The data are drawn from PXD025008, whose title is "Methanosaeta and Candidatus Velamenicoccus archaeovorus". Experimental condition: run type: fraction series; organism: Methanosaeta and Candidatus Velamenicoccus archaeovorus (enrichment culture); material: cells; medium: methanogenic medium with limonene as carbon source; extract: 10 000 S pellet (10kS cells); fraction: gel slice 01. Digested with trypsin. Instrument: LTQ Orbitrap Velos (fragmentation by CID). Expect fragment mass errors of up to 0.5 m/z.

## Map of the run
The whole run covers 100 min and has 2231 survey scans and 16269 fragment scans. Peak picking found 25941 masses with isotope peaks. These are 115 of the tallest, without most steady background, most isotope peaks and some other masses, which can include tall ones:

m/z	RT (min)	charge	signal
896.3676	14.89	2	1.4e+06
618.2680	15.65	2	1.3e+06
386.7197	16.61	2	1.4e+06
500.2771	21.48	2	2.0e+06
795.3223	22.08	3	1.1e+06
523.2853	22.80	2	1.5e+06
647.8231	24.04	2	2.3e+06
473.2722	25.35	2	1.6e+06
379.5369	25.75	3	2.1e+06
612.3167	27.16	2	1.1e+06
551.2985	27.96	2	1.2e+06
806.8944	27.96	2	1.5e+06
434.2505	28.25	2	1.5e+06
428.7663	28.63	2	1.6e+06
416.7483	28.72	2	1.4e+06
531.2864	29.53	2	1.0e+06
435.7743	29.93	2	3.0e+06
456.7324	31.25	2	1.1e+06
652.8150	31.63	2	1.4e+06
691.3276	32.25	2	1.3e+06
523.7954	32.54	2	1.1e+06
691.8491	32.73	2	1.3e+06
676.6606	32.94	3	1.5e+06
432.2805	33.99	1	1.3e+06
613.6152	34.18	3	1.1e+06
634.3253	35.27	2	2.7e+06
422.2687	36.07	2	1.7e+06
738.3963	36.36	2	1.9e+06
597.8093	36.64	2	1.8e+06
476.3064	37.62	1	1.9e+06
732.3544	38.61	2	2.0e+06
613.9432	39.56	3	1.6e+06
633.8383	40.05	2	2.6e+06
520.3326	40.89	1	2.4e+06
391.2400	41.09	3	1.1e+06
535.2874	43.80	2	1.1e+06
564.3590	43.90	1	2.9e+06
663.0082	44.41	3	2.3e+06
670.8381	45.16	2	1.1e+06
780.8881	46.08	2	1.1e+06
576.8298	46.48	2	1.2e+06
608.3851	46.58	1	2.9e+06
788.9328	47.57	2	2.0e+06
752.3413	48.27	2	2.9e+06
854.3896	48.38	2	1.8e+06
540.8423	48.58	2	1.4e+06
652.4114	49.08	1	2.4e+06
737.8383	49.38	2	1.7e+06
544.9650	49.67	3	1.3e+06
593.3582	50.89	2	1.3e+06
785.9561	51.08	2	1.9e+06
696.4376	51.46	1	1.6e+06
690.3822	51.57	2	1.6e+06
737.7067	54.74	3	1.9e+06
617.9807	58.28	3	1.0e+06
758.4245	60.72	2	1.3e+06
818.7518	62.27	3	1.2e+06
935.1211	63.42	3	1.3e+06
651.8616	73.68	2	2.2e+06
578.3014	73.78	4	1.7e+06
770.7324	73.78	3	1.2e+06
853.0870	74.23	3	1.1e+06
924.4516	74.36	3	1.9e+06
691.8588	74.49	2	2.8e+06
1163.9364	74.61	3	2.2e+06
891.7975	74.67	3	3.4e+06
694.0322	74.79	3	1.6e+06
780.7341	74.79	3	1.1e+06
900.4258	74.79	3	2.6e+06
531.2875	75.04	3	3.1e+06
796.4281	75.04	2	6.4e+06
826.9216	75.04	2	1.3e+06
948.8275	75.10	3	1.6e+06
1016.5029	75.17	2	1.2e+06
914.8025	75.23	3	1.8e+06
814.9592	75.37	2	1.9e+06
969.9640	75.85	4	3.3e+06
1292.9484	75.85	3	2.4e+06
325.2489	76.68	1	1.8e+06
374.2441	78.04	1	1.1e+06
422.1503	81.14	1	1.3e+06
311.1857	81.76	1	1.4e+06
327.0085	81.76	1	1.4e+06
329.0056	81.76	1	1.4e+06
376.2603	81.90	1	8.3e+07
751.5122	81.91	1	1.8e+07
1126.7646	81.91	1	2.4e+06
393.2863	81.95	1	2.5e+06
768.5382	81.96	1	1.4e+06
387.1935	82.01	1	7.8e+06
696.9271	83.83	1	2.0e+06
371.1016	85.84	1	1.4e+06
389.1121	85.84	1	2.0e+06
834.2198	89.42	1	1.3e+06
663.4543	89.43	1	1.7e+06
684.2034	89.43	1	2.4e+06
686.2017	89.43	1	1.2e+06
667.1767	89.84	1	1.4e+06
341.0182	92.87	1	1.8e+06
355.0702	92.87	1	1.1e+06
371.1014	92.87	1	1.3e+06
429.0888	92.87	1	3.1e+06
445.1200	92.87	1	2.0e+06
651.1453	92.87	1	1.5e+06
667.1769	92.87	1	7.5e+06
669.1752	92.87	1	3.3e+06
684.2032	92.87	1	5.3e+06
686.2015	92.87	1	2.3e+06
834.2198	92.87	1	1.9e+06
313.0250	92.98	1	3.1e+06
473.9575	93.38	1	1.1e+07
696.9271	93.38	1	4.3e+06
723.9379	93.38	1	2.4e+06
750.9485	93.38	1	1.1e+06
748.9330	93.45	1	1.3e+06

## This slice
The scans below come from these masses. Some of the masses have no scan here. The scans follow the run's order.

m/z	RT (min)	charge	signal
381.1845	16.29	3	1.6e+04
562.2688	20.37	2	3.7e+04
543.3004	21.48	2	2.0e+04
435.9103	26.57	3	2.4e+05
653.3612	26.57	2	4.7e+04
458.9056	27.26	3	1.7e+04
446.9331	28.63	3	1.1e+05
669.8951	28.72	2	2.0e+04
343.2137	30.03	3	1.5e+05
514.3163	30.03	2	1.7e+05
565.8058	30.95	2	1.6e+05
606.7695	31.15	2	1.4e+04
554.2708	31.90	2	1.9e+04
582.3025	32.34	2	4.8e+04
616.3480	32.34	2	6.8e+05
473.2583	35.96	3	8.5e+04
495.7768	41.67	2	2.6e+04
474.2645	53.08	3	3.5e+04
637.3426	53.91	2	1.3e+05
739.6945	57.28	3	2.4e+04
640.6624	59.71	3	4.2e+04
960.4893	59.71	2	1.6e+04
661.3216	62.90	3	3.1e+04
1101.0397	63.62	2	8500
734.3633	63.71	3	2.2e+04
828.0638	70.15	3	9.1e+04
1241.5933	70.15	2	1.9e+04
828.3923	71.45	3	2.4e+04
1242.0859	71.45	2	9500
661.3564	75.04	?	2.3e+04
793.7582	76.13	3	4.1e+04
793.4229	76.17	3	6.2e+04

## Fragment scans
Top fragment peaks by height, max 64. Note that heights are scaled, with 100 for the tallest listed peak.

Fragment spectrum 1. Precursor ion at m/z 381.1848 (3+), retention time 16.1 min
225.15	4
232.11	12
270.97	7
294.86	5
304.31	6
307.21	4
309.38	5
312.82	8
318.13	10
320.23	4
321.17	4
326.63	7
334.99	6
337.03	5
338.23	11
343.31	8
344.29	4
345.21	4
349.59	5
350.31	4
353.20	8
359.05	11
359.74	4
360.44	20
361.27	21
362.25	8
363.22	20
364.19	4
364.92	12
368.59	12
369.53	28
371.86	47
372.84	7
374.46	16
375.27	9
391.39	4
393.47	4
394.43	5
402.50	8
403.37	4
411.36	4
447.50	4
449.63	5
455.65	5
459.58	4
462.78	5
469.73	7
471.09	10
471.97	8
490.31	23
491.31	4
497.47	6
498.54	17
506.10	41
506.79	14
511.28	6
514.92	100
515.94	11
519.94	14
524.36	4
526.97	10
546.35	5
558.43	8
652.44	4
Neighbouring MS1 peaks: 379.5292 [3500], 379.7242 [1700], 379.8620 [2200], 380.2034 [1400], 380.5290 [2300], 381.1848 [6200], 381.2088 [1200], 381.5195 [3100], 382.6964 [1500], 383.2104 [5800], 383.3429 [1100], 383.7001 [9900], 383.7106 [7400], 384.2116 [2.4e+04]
Identified fragments:
- y2 +GR, 232.11
- y3 +E, 361.27
- y4 +E, 490.31
- y8^2, 514.92
- b3 +LSH, 338.23
- b4 +W, 524.36
- b5 +Q, 652.44
- y4+i, 491.31
Best hit: LSHWQEEGR
How sure: almost certain

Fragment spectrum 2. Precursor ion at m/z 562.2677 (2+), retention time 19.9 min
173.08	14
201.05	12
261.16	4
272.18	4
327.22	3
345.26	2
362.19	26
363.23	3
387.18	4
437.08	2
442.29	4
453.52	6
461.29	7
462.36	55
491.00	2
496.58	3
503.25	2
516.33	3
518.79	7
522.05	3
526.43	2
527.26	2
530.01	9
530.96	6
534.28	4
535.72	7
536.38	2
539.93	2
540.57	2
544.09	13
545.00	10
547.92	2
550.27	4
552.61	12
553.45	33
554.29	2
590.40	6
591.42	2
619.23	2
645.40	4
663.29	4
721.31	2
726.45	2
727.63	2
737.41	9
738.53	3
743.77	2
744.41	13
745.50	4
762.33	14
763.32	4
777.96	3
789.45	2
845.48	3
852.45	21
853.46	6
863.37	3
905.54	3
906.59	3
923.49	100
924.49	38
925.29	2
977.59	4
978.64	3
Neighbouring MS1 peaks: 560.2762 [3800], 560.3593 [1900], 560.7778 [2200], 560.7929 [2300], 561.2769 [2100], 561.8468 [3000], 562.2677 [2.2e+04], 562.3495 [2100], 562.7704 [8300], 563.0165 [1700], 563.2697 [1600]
Identified fragments:
- y2 +NK, 261.16
- y3 +T, 362.19
- y4 +V, 461.29
- y5 +E, 590.40
- y6 +M(+15.99), 737.41
- y7 +D, 852.45
- y8 +A, 923.49
- y8^2, 462.36
- y9^2 +I, 518.79
- b2 +SI, 201.05
- b3 +A, 272.18
- b4 +D, 387.18
- b5 +M(+15.99), 534.28
- b6 +E, 663.29
- b7 +V, 762.33
- b8 +T, 863.37
- b9 +N, 977.59
- y3-NH3, 345.26
- b5-H2O, 516.33
- b7-H2O, 744.41
- b8-H2O, 845.48
- a2, 173.08
- parent-H2O^2, 553.45
- y3+i, 363.23
- y5+i, 591.42
- y6+i, 738.53
- b7-H2O+i, 745.50
- b7+i, 763.32
- y7+i, 853.46
- y8+i, 924.49
- b9+i, 978.64
Best hit: SIADM(+15.99)EVTNK
How sure: almost certain

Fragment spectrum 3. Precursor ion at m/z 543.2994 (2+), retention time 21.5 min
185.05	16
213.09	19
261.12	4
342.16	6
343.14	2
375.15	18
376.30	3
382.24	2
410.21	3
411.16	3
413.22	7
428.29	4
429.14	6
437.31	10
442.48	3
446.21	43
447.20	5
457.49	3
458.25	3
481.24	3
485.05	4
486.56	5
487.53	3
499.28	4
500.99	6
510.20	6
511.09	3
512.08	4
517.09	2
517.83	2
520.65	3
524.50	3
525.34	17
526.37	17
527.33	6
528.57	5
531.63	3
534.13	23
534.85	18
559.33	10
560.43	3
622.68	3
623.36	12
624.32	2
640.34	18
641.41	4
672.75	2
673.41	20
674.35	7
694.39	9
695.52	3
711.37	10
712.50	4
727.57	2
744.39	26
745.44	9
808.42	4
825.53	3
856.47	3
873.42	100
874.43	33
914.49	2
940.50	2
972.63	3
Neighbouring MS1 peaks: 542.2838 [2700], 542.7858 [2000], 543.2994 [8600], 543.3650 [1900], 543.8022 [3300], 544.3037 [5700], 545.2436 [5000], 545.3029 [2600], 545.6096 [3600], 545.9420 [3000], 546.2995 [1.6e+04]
Identified fragments:
- y2 +NK, 261.12
- y3 +N, 375.15
- y4 +A, 446.21
- y5 +I, 559.33
- y6 +N, 673.41
- y7 +A, 744.39
- y8 +E, 873.42
- y8^2, 437.31
- b2 +LV, 213.09
- b3 +E, 342.16
- b4 +A, 413.22
- b6 +NI, 640.34
- b7 +A, 711.37
- b8 +N, 825.53
- y4-NH3, 429.14
- y8-NH3, 856.47
- b5-NH3, 510.20
- b6-NH3, 623.36
- b7-NH3, 694.39
- b8-NH3, 808.42
- a2, 185.05
- a5, 499.28
- parent-H2O^2, 534.13
- y3+i, 376.30
- y4+i, 447.20
- y5+i, 560.43
- b6-NH3+i, 624.32
- b6+i, 641.41
- y6+i, 674.35
- b7-NH3+i, 695.52
- b7+i, 712.50
- y7+i, 745.44
- y8+i, 874.43
Best hit: LVEANIANNK
How sure: almost certain

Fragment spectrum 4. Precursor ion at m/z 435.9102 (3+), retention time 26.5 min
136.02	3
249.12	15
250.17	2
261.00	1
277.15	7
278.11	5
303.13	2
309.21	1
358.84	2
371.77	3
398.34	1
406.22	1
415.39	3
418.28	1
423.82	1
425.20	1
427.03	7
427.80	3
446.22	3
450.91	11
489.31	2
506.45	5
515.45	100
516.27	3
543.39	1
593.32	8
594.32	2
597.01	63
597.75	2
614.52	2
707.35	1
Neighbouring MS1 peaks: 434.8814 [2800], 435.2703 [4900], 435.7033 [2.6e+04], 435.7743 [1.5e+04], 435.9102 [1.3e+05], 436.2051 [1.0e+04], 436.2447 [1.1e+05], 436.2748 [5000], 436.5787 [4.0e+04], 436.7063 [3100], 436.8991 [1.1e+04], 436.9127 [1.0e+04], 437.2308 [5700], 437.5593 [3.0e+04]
Identified fragments:
- y2 +QR, 303.13
- y4 +GE, 489.31
- y7^2 +IVK, 415.39
- y8^2 +A, 450.91
- y9^2 +E, 515.45
- y10^2 +Y, 597.01
- b2 +IY, 277.15
- y9-H2O^2, 506.45
- a2, 249.12
- imm Y, 136.02
Best hit: IYEAIVKGEQR
How sure: almost certain

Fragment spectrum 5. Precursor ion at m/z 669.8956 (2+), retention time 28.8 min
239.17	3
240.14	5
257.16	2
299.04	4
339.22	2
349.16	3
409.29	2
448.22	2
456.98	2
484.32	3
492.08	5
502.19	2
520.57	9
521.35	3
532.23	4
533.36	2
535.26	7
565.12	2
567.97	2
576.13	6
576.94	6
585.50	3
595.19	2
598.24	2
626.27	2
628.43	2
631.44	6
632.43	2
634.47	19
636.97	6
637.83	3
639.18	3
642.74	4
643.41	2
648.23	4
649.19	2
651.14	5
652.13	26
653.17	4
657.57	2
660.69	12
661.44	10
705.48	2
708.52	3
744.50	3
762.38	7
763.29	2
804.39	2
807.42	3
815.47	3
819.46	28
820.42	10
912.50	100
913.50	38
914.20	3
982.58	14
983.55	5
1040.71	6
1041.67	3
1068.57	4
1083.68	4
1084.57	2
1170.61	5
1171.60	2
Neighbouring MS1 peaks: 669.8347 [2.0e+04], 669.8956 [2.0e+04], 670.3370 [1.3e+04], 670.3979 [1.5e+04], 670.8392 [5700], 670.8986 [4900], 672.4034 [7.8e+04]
Identified fragments:
- y5, 532.23
- y6 +V, 631.44
- y7 +I, 744.50
- y8 +A, 815.47
- y9 +P, 912.50
- y10 +K, 1040.71
- b7, 708.52
- b8 +V, 807.42
- b4-H2O, 409.29
- parent-H2O^2, 660.69
- y5+i, 533.36
- y6+i, 632.43
- y9+i, 913.50
- y10+i, 1041.67
Best hit: GLQKPAIVSNVGR
How sure: almost certain

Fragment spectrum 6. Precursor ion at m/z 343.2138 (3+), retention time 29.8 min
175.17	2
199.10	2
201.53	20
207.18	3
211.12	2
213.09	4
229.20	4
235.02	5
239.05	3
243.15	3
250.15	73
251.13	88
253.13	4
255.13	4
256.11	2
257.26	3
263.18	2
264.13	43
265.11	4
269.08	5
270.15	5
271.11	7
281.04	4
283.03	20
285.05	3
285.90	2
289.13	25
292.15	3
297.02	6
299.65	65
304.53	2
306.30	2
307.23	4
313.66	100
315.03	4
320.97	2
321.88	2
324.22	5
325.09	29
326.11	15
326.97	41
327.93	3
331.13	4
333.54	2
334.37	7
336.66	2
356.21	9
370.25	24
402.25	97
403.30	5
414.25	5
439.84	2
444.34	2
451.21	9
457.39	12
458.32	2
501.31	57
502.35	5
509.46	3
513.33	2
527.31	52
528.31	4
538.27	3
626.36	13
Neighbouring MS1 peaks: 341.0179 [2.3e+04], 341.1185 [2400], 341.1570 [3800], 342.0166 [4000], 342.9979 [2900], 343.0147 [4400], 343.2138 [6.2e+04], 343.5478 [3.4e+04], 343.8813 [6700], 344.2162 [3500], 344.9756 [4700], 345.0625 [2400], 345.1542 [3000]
Identified fragments:
- y2 +NR, 289.13
- y3 +L, 402.25
- y3^2, 201.53
- y4 +V, 501.31
- y4^2, 251.13
- b4, 414.25
- b5 +I, 527.31
- b5^2, 264.13
- b6 +V, 626.36
- b6^2, 313.66
- b7^2 +L, 370.25
- y2-H2O, 271.11
- y3+i, 403.30
- y4+i, 502.35
- b5+i, 528.31
Best hit: GKDLIVLNR
How sure: almost certain

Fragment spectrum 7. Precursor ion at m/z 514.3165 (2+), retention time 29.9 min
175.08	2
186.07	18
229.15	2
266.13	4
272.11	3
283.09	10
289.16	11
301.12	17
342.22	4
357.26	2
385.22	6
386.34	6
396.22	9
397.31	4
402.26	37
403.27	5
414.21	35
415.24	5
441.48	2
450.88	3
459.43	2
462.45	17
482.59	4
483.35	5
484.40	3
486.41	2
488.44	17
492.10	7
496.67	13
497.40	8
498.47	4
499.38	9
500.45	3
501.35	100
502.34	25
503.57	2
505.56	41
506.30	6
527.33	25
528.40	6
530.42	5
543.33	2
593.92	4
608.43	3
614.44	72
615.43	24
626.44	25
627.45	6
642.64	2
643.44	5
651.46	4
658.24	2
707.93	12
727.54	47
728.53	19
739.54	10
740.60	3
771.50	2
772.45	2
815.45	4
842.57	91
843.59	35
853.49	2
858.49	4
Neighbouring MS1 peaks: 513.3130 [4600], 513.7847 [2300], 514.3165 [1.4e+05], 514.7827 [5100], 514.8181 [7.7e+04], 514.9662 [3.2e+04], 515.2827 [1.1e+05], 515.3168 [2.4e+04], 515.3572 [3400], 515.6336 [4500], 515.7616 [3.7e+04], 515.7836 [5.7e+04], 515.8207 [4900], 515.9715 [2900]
Same neutral mass as scan 6, at another charge and at about the same time. Shared peaks include scan 6's b4, b5, b6, y2, y3 and y4.
Identified fragments:
- y1 +R, 175.08
- y2 +N, 289.16
- y3 +L, 402.26
- y4 +V, 501.35
- y5 +I, 614.44
- y6 +L, 727.54
- y7 +D, 842.57
- b2 +GK, 186.07
- b3 +D, 301.12
- b4 +L, 414.21
- b5 +I, 527.33
- b6 +V, 626.44
- b7 +L, 739.54
- b8 +N, 853.49
- y2-NH3, 272.11
- y3-NH3, 385.22
- y4-H2O, 483.35
- b3-H2O, 283.09
- b4-H2O, 396.22
- b6-H2O, 608.43
- a5, 499.38
- parent-H2O^2, 505.56
- y3+i, 403.27
- b4+i, 415.24
- y4+i, 502.34
- b5+i, 528.40
- y5+i, 615.43
- b6+i, 627.45
- y6+i, 728.53
- b7+i, 740.60
- y7+i, 843.59
Best hit: GKDLIVLNR
How sure: almost certain

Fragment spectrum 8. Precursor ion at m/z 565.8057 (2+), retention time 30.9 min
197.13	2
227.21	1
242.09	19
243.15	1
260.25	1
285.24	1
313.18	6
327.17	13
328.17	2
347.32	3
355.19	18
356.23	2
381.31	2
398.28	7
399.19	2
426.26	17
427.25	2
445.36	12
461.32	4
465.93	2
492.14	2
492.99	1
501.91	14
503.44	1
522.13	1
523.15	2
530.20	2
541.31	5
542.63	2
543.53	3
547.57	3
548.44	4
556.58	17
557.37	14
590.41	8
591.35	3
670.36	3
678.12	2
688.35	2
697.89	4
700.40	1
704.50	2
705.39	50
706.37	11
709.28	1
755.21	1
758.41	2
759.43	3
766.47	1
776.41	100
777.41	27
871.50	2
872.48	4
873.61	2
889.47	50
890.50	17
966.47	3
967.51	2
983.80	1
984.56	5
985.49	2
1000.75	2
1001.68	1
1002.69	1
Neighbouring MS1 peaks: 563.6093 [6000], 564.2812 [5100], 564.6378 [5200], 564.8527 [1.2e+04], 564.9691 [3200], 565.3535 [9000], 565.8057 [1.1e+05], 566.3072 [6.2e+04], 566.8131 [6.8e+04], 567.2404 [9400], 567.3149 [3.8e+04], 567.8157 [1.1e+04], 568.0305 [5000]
Identified fragments:
- y2 +IK, 260.25
- y3 +S, 347.32
- y4 +N, 461.32
- y5 +E, 590.41
- y6 +D, 705.39
- y7 +A, 776.41
- y8 +I, 889.47
- y8^2, 445.36
- y9^2 +I, 501.91
- b3 +AGI, 242.09
- b4 +I, 355.19
- b5 +A, 426.26
- b6 +D, 541.31
- b7 +E, 670.36
- y6-NH3, 688.35
- y7-NH3, 759.43
- y8-NH3, 872.48
- b10-H2O, 966.47
- a4, 327.17
- a5, 398.28
- parent-H2O^2, 556.58
- b4+i, 356.23
- b5+i, 427.25
- y5+i, 591.35
- y6+i, 706.37
- y7+i, 777.41
- y8-NH3+i, 873.61
- y8+i, 890.50
Best hit: AGIIADENSIK
How sure: almost certain

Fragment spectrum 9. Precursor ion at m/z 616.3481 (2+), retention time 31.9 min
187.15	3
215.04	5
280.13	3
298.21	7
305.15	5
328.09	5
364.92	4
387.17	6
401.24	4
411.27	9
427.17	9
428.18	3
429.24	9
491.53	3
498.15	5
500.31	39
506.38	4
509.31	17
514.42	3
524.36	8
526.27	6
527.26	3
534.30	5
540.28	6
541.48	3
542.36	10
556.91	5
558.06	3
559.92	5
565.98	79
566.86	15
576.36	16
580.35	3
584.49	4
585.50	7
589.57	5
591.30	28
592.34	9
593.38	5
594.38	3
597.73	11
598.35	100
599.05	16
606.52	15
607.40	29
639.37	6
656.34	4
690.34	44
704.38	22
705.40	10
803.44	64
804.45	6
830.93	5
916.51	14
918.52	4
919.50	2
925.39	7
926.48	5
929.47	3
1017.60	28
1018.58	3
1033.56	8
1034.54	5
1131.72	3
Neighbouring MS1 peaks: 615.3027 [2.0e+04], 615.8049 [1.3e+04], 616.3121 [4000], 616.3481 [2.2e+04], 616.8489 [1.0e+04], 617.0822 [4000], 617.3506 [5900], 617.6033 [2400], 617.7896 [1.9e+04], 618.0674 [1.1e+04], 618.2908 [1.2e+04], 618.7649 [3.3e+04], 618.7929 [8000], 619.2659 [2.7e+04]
Identified fragments:
- y6, 576.36
- y7 +N, 690.34
- y8 +I, 803.44
- y9 +I, 916.51
- y10 +T, 1017.60
- y10^2, 509.31
- y11^2 +T, 559.92
- b2 +LT, 215.04
- b4 +TI, 429.24
- b5 +I, 542.36
- b6 +N, 656.34
- y10-H2O^2, 500.31
- b3-H2O, 298.21
- b4-H2O, 411.27
- b5-H2O, 524.36
- b6-NH3, 639.37
- a2, 187.15
- a4, 401.24
- a5, 514.42
- parent-H2O^2, 607.40
- y8+i, 804.45
- y10+i, 1018.58
Best hit: LTTIINPASSSK
How sure: almost certain

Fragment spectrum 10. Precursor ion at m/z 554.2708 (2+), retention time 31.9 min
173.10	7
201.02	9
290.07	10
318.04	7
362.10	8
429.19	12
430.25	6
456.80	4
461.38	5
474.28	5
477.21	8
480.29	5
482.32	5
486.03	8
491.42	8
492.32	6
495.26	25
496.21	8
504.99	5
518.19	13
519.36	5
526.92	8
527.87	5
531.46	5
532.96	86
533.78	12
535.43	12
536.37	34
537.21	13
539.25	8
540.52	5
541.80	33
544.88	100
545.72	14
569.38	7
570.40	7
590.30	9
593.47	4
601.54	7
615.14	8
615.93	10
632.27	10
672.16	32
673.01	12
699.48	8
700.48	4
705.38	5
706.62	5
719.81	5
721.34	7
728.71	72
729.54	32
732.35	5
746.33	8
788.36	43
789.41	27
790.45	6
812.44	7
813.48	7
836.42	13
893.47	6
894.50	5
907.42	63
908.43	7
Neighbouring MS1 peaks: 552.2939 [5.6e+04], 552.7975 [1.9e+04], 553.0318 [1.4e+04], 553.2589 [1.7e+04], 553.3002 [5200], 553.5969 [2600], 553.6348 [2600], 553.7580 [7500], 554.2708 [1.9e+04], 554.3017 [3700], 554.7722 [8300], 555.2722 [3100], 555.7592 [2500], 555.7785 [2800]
Relative to scan 2, this peptide measures about 15.99 Da lighter. Recurring here: that scan's b2, y3, y4 and y5. Moved by the same mass: scan 2's b5 to 518.19, b7 to 746.33, y6 to 721.34, y7 to 836.42, y8 to 907.42.
Identified fragments:
- y3 +TNK, 362.10
- y4 +V, 461.38
- y5 +E, 590.30
- y6 +M, 721.34
- y7 +D, 836.42
- y8 +A, 907.42
- b2 +SI, 201.02
- b5 +ADM, 518.19
- b7 +EV, 746.33
- a2, 173.10
- parent-H2O^2, 544.88
- b5+i, 519.36
- y8+i, 908.43
Best hit: SIADMEVTNK
How sure: almost certain

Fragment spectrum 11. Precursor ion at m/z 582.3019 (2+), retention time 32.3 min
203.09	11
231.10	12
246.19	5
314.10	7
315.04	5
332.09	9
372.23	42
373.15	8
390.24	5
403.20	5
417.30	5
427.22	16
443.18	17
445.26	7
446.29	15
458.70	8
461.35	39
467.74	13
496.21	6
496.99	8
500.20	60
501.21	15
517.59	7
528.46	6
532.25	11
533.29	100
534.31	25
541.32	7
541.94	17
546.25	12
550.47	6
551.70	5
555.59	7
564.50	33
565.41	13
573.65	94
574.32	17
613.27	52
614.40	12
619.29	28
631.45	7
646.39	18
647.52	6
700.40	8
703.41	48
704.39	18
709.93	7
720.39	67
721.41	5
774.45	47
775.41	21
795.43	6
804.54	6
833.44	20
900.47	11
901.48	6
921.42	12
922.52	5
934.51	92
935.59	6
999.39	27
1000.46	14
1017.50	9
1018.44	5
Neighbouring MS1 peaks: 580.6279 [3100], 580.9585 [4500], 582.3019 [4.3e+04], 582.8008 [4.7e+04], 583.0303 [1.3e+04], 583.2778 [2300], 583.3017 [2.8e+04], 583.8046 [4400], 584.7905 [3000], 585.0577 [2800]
Identified fragments:
- y2 +VK, 246.19
- y4 +EA, 446.29
- y5 +S, 533.29
- y6 +L, 646.39
- y7 +G, 703.41
- y8 +A, 774.45
- y9 +M(+15.99), 921.42
- b3 +ELM(+15.99), 390.24
- b6 +AGL, 631.45
- b10, 1017.50
- b3-H2O, 372.23
- b4-H2O, 443.18
- b5-H2O, 500.20
- b6-H2O, 613.27
- b7-H2O, 700.40
- b9-H2O, 900.47
- y9^2 or b4, 461.35
- parent-H2O^2, 573.65
- b3-H2O+i, 373.15
- b5-H2O+i, 501.21
- y5+i, 534.31
- b6-H2O+i, 614.40
- y6+i, 647.52
- y7+i, 704.39
- y8+i, 775.41
- b9-H2O+i, 901.48
- y9+i, 922.52
- b10+i, 1018.44
Best hit: ELM(+15.99)AGLSEAVK
How sure: almost certain

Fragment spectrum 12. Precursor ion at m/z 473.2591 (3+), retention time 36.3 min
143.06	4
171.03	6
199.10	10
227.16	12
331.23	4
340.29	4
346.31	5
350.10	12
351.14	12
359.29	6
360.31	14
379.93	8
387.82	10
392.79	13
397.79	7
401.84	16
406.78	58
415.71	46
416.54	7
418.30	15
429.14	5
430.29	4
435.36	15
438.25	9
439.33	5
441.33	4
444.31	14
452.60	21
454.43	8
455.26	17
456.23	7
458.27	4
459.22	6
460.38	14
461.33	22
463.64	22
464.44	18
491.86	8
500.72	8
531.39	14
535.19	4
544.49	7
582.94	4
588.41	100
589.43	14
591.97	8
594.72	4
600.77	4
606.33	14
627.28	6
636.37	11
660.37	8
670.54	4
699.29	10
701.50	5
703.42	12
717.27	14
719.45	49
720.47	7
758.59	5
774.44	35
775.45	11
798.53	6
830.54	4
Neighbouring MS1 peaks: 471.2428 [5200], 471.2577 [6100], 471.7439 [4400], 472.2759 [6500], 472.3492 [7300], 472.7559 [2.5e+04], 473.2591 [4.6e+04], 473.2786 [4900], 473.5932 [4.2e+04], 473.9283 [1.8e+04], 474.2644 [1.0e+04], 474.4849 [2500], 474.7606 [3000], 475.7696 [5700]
Identified fragments:
- y3 +IAK, 331.23
- y4 +S, 418.30
- y5 +L, 531.39
- y6 +G, 588.41
- y7 +L, 701.50
- y8 +G, 758.59
- y8^2, 379.93
- b6, 660.37
- b7 +G, 717.27
- b7^2, 359.29
- b8 +L, 830.54
- b8^2, 415.71
- b9^2 +G, 444.31
- b10^2 +L, 500.72
- b11^2 +S, 544.49
- b12^2 +I, 600.77
- b13^2 +A, 636.37
- b7-H2O, 699.29
- b8-H2O^2, 406.78
- b10-H2O^2, 491.86
- b12-H2O^2, 591.97
- b9-H2O^2 or y13^3, 435.36
- y6+i, 589.43
Best hit: DRTEGTGLGLSIAK
How sure: almost certain

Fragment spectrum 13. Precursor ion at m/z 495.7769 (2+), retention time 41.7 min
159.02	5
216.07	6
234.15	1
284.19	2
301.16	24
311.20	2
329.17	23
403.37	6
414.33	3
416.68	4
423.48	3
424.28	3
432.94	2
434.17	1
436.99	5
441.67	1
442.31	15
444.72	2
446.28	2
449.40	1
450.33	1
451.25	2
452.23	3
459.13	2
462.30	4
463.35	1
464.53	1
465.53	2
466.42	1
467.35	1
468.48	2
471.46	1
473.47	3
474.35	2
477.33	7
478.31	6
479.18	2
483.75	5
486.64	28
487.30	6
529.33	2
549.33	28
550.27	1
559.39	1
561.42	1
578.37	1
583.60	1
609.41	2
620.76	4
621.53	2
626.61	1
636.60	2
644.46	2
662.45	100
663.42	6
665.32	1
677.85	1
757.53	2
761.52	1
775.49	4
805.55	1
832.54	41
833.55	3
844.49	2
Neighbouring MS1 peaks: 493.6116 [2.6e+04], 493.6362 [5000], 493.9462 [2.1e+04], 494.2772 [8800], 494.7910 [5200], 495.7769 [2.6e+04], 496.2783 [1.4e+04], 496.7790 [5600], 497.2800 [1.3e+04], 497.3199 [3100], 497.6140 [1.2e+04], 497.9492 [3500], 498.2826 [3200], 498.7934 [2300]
Identified fragments:
- y4, 462.30
- y5 +S, 549.33
- y6 +L, 662.45
- y7 +I, 775.49
- y8 +G, 832.54
- y8^2, 416.68
- y9^2 +A, 452.23
- b2 +SA, 159.02
- b3 +G, 216.07
- b4 +I, 329.17
- b5 +L, 442.31
- b4-H2O, 311.20
- b5-H2O, 424.28
- a4, 301.16
- a5, 414.33
- parent-H2O^2, 486.64
- y4+i, 463.35
- y5+i, 550.27
- y6+i, 663.42
- y8+i, 833.55
Best hit: SAGILSDLSK
How sure: almost certain

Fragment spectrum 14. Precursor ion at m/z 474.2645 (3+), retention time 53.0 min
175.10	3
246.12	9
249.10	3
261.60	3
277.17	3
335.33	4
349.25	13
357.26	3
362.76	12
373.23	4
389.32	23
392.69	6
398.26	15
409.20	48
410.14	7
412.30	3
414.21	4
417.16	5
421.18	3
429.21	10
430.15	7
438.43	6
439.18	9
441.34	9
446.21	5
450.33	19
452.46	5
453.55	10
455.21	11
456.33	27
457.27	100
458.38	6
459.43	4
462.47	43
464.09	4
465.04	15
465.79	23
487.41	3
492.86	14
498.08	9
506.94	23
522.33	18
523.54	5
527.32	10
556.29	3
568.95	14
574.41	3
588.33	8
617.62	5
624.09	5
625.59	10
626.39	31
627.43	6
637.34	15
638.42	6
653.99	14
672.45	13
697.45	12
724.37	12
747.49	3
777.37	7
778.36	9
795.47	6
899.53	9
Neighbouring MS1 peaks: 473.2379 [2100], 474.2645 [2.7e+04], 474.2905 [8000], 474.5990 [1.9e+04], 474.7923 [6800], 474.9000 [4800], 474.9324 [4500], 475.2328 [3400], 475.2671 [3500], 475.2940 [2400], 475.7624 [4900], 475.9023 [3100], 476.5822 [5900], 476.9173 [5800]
Identified fragments:
- y1 +R, 175.10
- y2 +A, 246.12
- y3 +Y, 409.20
- y4 +L, 522.33
- y5 +D, 637.34
- y6 +S, 724.37
- y6^2, 362.76
- y7 +A, 795.47
- y7^2, 398.26
- b3 +KDI, 357.26
- b5 +LG, 527.32
- b6 +V, 626.39
- b7 +A, 697.45
- b7^2, 349.25
- b8^2 +S, 392.69
- b9 +D, 899.53
- b9^2, 450.33
- b10^2 +L, 506.94
- b11^2 +Y, 588.33
- b12^2 +A, 624.09
- y7-H2O, 777.37
- y7-NH3, 778.36
- y7-H2O^2, 389.32
- b9-H2O^2, 441.34
- y3+i, 410.14
- b6+i, 627.43
- y5+i, 638.42
Best hit: KDILGVASDLYAR
How sure: almost certain

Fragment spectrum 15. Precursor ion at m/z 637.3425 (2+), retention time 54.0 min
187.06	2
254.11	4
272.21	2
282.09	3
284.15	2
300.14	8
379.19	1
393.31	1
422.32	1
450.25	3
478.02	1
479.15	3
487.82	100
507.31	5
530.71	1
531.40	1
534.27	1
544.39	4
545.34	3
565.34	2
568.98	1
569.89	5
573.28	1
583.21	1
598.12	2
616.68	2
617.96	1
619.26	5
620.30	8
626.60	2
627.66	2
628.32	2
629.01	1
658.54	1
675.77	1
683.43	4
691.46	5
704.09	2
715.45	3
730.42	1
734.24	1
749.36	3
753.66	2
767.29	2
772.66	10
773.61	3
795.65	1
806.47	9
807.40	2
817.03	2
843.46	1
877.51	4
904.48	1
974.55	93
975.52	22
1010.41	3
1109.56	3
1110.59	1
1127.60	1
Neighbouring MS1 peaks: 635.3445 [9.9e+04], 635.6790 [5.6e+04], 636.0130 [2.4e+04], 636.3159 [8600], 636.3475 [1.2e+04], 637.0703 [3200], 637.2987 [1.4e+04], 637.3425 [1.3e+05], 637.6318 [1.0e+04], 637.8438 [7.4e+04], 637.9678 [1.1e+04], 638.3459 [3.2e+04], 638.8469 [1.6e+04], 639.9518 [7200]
Identified fragments:
- y3 +FVK, 393.31
- y4 +N, 507.31
- y5 +I, 620.30
- y6 +A, 691.46
- y7 +D, 806.47
- y8 +A, 877.51
- y9 +P, 974.55
- y9^2, 487.82
- y10^2 +I, 544.39
- b3 +EGI, 300.14
- b8, 767.29
- b3-H2O, 282.09
- b5-H2O, 450.25
- b6-H2O, 565.34
- b8-H2O, 749.36
- b11-H2O, 1109.56
- a3, 272.21
- parent-H2O^2, 628.32
- y7+i, 807.40
- y9+i, 975.52
Best hit: EGIPADAINFVK
How sure: almost certain

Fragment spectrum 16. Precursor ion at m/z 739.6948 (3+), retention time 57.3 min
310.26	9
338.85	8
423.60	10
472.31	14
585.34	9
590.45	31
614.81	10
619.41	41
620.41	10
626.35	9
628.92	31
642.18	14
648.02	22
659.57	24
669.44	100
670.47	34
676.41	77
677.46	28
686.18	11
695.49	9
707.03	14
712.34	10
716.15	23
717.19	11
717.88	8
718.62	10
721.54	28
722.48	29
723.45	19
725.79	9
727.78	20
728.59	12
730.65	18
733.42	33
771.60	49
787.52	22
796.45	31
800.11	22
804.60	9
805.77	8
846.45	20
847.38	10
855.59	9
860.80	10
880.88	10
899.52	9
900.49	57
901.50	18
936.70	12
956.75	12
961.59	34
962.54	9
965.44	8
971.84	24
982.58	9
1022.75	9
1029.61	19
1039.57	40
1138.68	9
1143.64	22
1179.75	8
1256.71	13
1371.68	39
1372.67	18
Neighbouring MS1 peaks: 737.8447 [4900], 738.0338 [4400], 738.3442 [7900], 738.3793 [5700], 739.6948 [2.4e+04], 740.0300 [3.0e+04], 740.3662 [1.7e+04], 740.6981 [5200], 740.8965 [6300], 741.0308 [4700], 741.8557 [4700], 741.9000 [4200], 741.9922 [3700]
Identified fragments:
- y5, 619.41
- y5^2, 310.26
- y6 +G, 676.41
- y6^2, 338.85
- y7 +G, 733.42
- y8 +I, 846.45
- y9 +D, 961.59
- y12^2 +ENI, 659.57
- y13^2 +I, 716.15
- b8, 787.52
- b9 +I, 900.49
- b10 +E, 1029.61
- b11 +N, 1143.64
- b12 +I, 1256.71
- b12^2, 628.92
- b13 +D, 1371.68
- b15^2 +IG, 771.60
- b16^2 +G, 800.11
- b19^2 +PSM(+15.99), 965.44
- y13-H2O^2, 707.03
- y5+i, 620.41
- y6+i, 677.46
- y8+i, 847.38
- b9+i, 901.50
- y9+i, 962.54
- b13+i, 1372.67
Best hit: AGVTEEEAIENIDIGGPSM(+15.99)LR
How sure: almost certain

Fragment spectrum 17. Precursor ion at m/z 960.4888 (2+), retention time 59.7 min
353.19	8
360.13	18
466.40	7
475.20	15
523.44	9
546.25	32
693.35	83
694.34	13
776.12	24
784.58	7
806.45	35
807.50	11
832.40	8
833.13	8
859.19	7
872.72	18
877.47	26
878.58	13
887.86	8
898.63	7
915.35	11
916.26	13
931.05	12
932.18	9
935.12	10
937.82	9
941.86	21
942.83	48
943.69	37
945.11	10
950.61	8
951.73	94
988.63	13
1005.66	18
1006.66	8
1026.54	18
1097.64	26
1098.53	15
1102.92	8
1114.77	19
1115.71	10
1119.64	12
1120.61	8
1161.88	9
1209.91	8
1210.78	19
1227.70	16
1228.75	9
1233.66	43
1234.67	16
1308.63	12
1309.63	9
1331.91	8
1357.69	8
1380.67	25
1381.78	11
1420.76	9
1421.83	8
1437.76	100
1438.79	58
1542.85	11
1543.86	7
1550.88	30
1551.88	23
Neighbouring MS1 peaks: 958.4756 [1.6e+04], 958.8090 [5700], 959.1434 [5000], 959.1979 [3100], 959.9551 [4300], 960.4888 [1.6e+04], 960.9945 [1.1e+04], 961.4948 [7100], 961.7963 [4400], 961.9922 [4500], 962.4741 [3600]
Identified fragments:
- y3 +NAR, 360.13
- y4 +D, 475.20
- y5 +A, 546.25
- y6 +F, 693.35
- y7 +L, 806.45
- y8 +A, 877.47
- y9 +Q, 1005.66
- y10 +N, 1119.64
- y11 +N, 1233.66
- y12 +F, 1380.67
- y13 +G, 1437.76
- y14 +I, 1550.88
- y14^2, 776.12
- y15^2 +I, 832.40
- b12, 1227.70
- y16-H2O^2, 859.19
- b4-NH3, 353.19
- b5-NH3, 466.40
- b6-NH3, 523.44
- b8-NH3, 784.58
- b9-NH3, 898.63
- b10-NH3, 1026.54
- b11-NH3, 1097.64
- b13-NH3, 1357.69
- b15-H2O, 1542.85
- parent-H2O^2, 951.73
- y6+i, 694.34
- y7+i, 807.50
- y8+i, 878.58
- y9+i, 1006.66
- b11-NH3+i, 1098.53
- y10+i, 1120.61
- b12+i, 1228.75
- y11+i, 1234.67
- y12+i, 1381.78
- y13+i, 1438.79
- y14+i, 1551.88
Best hit: QGAIIGFNNQALFADNAR
How sure: almost certain

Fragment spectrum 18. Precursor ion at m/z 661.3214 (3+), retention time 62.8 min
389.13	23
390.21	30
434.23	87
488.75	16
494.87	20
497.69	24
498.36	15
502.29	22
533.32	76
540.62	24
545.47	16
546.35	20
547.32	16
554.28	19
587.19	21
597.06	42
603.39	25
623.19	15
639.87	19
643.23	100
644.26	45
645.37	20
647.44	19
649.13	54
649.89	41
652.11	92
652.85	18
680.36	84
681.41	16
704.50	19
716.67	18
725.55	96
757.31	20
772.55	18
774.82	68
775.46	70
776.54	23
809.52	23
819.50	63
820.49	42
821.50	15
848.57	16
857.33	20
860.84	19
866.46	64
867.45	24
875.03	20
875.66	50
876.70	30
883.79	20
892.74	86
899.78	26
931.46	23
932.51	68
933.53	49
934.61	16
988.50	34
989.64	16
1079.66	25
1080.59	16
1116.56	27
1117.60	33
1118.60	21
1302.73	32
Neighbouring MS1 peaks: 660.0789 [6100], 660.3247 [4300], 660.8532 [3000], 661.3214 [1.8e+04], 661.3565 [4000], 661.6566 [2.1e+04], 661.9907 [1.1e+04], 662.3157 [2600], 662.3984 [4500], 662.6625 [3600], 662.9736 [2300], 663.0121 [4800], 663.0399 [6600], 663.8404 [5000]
Identified fragments:
- y4, 434.23
- y5 +V, 533.32
- y6 +F, 680.36
- y7 +E, 809.52
- y8 +G, 866.46
- y9^2 +Q, 497.69
- y10^2 +L, 554.28
- y16^2, 892.74
- b6, 647.44
- b9 +DIL, 988.50
- b9^2, 494.87
- b10 +Q, 1116.56
- b11^2 +G, 587.19
- b12 +E, 1302.73
- b12^2, 652.11
- b13^2 +F, 725.55
- b14^2 +V, 774.82
- b16^2 +N(+0.98)G, 860.84
- y10-H2O^2, 545.47
- y6+i, 681.41
- y8+i, 867.45
- b9+i, 989.64
Best hit: VVTMSEDILQGEFVN(+0.98)GSR
How sure: highly likely

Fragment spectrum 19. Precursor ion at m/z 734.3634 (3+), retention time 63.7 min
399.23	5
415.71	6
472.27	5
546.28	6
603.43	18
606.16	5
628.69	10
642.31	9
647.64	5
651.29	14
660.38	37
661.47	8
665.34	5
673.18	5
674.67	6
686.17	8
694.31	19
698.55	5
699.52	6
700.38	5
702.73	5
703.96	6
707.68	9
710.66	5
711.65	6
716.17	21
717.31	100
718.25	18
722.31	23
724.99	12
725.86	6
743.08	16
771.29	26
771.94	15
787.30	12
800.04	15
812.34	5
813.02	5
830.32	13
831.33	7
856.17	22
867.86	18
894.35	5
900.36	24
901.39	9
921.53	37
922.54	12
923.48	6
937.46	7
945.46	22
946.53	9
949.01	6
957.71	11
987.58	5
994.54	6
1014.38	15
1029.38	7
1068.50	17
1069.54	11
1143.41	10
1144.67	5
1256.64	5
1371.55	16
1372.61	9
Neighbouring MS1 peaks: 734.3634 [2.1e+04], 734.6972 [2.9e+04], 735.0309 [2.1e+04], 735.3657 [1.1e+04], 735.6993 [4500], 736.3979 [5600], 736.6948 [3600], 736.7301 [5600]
Compared with scan 16, the neutral mass is about 15.99 Da lighter. The peaks in common include that scan's b9, b10, b11, b12, b12^2, b13, b15^2 and b16^2. Shifted by that mass, divided by the ion's charge: scan 16's b19^2 to 957.71, y6 to 660.38, y7 to 717.31, y8 to 830.32, y9 to 945.46.
Identified fragments:
- y6, 660.38
- y7 +G, 717.31
- y8 +I, 830.32
- y8^2, 415.71
- y9 +D, 945.46
- y12^2 +ENI, 651.29
- y13^2 +I, 707.68
- y18^2, 987.58
- b7, 716.17
- b8 +A, 787.30
- b9 +I, 900.36
- b10 +E, 1029.38
- b11 +N, 1143.41
- b12 +I, 1256.64
- b12^2, 628.69
- b13 +D, 1371.55
- b13^2, 686.17
- b14^2 +I, 743.08
- b15^2 +G, 771.29
- b16^2 +G, 800.04
- b19^2 +PSM, 957.71
- b20^2 +L, 1014.38
- y8-H2O, 812.34
- y6-H2O or y12-H2O^2, 642.31
- y6+i, 661.47
- y7+i, 718.25
- y8+i, 831.33
- b9+i, 901.39
- y9+i, 946.53
- b13+i, 1372.61
Best hit: AGVTEEEAIENIDIGGPSMLR
How sure: almost certain

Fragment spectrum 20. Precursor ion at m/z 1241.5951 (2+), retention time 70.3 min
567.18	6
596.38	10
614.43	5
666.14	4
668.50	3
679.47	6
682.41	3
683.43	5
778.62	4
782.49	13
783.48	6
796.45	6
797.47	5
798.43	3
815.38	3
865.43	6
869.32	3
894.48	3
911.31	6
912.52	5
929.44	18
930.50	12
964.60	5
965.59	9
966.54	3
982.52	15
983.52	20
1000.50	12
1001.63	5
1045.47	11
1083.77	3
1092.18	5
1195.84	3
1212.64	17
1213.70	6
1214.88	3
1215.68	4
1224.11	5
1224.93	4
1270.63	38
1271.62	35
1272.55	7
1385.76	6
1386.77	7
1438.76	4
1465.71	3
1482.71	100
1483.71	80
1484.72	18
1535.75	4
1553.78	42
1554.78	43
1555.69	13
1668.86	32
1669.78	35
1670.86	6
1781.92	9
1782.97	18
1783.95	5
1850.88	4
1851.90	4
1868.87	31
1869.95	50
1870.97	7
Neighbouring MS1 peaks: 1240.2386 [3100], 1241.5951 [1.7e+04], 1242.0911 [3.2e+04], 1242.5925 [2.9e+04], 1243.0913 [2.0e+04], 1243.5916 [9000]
Identified fragments:
- y7, 782.49
- y11, 1270.63
- y12 +D, 1385.76
- y13 +P, 1482.71
- y14 +A, 1553.78
- y15 +D, 1668.86
- y16 +L, 1781.92
- y17 +S, 1868.87
- y20^2 +NTV, 1092.18
- b5, 614.43
- b9, 1000.50
- b11 +PD, 1212.64
- b13 +PE, 1438.76
- y13-NH3, 1465.71
- y17-H2O, 1850.88
- b5-H2O, 596.38
- b6-H2O, 683.43
- b7-H2O, 796.45
- b9-H2O, 982.52
- b9-NH3, 983.52
- y8 or b8, 929.44
- y7+i, 783.48
- b9+i, 1001.63
- b11+i, 1213.70
- y11+i, 1271.62
- y13+i, 1483.71
- y14+i, 1554.78
- y15+i, 1669.78
Best hit: WLNTVSLDAPDPEDFTNGTYVK
How sure: almost certain

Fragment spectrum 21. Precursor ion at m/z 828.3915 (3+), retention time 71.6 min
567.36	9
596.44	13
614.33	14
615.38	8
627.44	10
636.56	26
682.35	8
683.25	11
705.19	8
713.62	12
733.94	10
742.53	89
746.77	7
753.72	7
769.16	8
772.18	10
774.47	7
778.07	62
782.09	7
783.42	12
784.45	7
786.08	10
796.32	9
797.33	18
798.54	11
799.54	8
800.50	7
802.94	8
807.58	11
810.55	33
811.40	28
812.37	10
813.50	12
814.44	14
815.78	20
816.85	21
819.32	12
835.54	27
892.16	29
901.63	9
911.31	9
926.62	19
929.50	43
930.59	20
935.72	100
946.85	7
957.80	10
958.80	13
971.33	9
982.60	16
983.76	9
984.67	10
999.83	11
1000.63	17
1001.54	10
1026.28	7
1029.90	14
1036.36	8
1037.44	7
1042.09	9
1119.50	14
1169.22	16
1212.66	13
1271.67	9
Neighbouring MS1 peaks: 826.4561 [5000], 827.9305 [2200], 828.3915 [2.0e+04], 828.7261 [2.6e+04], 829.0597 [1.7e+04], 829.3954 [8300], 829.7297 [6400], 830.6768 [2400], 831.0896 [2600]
Against scan 20, the neutral mass is about 0.98 Da heavier. Recurring here: that scan's b5, b9 and b11.
Identified fragments:
- y5, 567.36
- y6 +N(+0.98), 682.35
- y7 +T, 783.42
- y11, 1271.67
- y11^2, 636.56
- y13^2 +PD, 742.53
- y14^2 +A, 778.07
- y15^2 +D, 835.54
- y16^2 +L, 892.16
- y17^2 +S, 935.72
- b5, 614.33
- b7 +SL, 814.44
- b8 +D, 929.50
- b9 +A, 1000.63
- b11 +PD, 1212.66
- b16^2, 901.63
- b20^2, 1119.50
- b21^2 +V, 1169.22
- y7+i, 784.45
- b9+i, 1001.54
Best hit: WLNTVSLDAPDPEDFTN(+0.98)GTYVK
How sure: almost certain

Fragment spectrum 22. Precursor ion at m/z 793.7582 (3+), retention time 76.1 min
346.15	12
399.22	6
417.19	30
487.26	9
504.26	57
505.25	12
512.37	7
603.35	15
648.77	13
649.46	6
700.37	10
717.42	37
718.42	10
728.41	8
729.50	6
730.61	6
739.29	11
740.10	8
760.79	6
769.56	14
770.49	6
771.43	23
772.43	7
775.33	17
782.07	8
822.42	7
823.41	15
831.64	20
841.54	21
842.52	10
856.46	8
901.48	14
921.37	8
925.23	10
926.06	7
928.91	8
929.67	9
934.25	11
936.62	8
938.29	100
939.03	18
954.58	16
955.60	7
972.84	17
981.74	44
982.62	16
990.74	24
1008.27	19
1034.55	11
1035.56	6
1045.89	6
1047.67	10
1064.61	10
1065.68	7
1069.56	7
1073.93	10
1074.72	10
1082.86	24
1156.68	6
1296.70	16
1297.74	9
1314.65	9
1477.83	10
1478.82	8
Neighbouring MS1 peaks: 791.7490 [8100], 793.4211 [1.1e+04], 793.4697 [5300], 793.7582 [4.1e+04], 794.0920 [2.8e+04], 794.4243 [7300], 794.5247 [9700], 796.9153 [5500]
Identified fragments:
- y3 +GNR, 346.15
- y4 +A, 417.19
- y5 +S, 504.26
- y6 +V, 603.35
- y7 +N, 717.42
- y9 +LA, 901.48
- y10 +Y, 1064.61
- y15^2, 769.56
- y18^2 +DTI, 934.25
- y19^2 +L, 990.74
- y21^2 +AL, 1082.86
- b5, 512.37
- b7 +DT, 728.41
- b8 +I, 841.54
- b9 +I, 954.58
- b10 +D, 1069.56
- b11 +S, 1156.68
- b13 +SA, 1314.65
- b14 +Y, 1477.83
- b14^2, 739.29
- b16^2 +LA, 831.64
- b18^2 +NV, 938.29
- b19^2 +S, 981.74
- y5-NH3, 487.26
- y7-NH3, 700.37
- y8-NH3, 771.43
- b9-H2O, 936.62
- b13-H2O, 1296.70
- b14-H2O^2, 730.61
- b16-H2O^2, 822.42
- b20-H2O^2, 1008.27
- y5+i, 505.25
- y7+i, 718.42
- y8-NH3+i, 772.43
- b8+i, 842.52
- b9+i, 955.60
- y10+i, 1065.68
- b13-H2O+i, 1297.74
- b14+i, 1478.82
Best hit: TLALLDTIIDSSAYLANVSAGNR at M+1
How sure: almost certain

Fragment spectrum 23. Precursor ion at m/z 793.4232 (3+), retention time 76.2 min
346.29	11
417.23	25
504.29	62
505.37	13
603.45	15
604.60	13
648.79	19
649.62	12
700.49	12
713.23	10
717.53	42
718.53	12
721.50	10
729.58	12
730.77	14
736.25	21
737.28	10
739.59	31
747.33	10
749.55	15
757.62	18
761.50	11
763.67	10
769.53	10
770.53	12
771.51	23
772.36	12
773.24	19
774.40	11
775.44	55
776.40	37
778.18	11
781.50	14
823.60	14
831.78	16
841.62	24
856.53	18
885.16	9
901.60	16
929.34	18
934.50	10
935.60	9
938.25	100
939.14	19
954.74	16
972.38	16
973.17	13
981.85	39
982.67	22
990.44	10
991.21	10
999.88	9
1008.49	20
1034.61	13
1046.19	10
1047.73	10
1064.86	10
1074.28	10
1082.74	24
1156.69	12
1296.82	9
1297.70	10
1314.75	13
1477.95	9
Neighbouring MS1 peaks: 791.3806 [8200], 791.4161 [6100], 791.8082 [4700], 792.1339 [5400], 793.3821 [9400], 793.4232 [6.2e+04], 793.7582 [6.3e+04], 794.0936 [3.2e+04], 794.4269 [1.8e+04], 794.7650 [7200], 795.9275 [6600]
Identified fragments:
- y3 +GNR, 346.29
- y4 +A, 417.23
- y5 +S, 504.29
- y6 +V, 603.45
- y7 +N, 717.53
- y9 +LA, 901.60
- y10 +Y, 1064.86
- y14^2, 713.23
- y15^2 +I, 769.53
- y21^2, 1082.74
- b8, 841.62
- b9 +I, 954.74
- b11 +DS, 1156.69
- b13 +SA, 1314.75
- b14 +Y, 1477.95
- b14^2, 739.59
- b16^2 +LA, 831.78
- b18^2 +NV, 938.25
- b19^2 +S, 981.85
- y8-H2O, 770.53
- y8-NH3, 771.51
- b8-H2O, 823.60
- b13-H2O, 1296.82
- b18-H2O^2, 929.34
- y7-NH3 or a7, 700.49
- y5+i, 505.37
- y7+i, 718.53
- y8-NH3+i, 772.36
Best hit: TLALLDTIIDSSAYLANVSAGNR
How sure: almost certain

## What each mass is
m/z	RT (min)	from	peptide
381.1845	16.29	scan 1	LSHWQEEGR
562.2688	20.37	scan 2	SIADM(+15.99)EVTNK
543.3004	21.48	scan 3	LVEANIANNK
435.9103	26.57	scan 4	IYEAIVKGEQR
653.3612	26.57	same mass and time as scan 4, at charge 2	IYEAIVKGEQR
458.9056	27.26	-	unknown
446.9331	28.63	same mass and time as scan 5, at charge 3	GLQKPAIVSNVGR
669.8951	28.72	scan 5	GLQKPAIVSNVGR
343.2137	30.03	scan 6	GKDLIVLNR
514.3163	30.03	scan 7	GKDLIVLNR
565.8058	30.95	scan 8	AGIIADENSIK
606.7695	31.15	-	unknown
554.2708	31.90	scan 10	SIADMEVTNK
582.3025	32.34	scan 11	ELM(+15.99)AGLSEAVK
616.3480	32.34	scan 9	LTTIINPASSSK
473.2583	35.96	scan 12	DRTEGTGLGLSIAK
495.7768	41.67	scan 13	SAGILSDLSK
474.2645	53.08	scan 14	KDILGVASDLYAR
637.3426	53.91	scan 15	EGIPADAINFVK
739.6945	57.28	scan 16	AGVTEEEAIENIDIGGPSM(+15.99)LR
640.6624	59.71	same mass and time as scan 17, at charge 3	QGAIIGFNNQALFADNAR
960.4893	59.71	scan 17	QGAIIGFNNQALFADNAR
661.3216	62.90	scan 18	VVTMSEDILQGEFVN(+0.98)GSR
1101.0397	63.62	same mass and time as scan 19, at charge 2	AGVTEEEAIENIDIGGPSMLR
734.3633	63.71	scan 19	AGVTEEEAIENIDIGGPSMLR
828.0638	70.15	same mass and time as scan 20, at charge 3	WLNTVSLDAPDPEDFTNGTYVK
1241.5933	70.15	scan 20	WLNTVSLDAPDPEDFTNGTYVK
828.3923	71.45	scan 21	WLNTVSLDAPDPEDFTN(+0.98)GTYVK
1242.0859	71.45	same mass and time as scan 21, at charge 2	WLNTVSLDAPDPEDFTN(+0.98)GTYVK
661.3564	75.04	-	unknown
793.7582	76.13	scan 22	TLALLDTIIDSSAYLANVSAGNR at M+1
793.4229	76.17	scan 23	TLALLDTIIDSSAYLANVSAGNR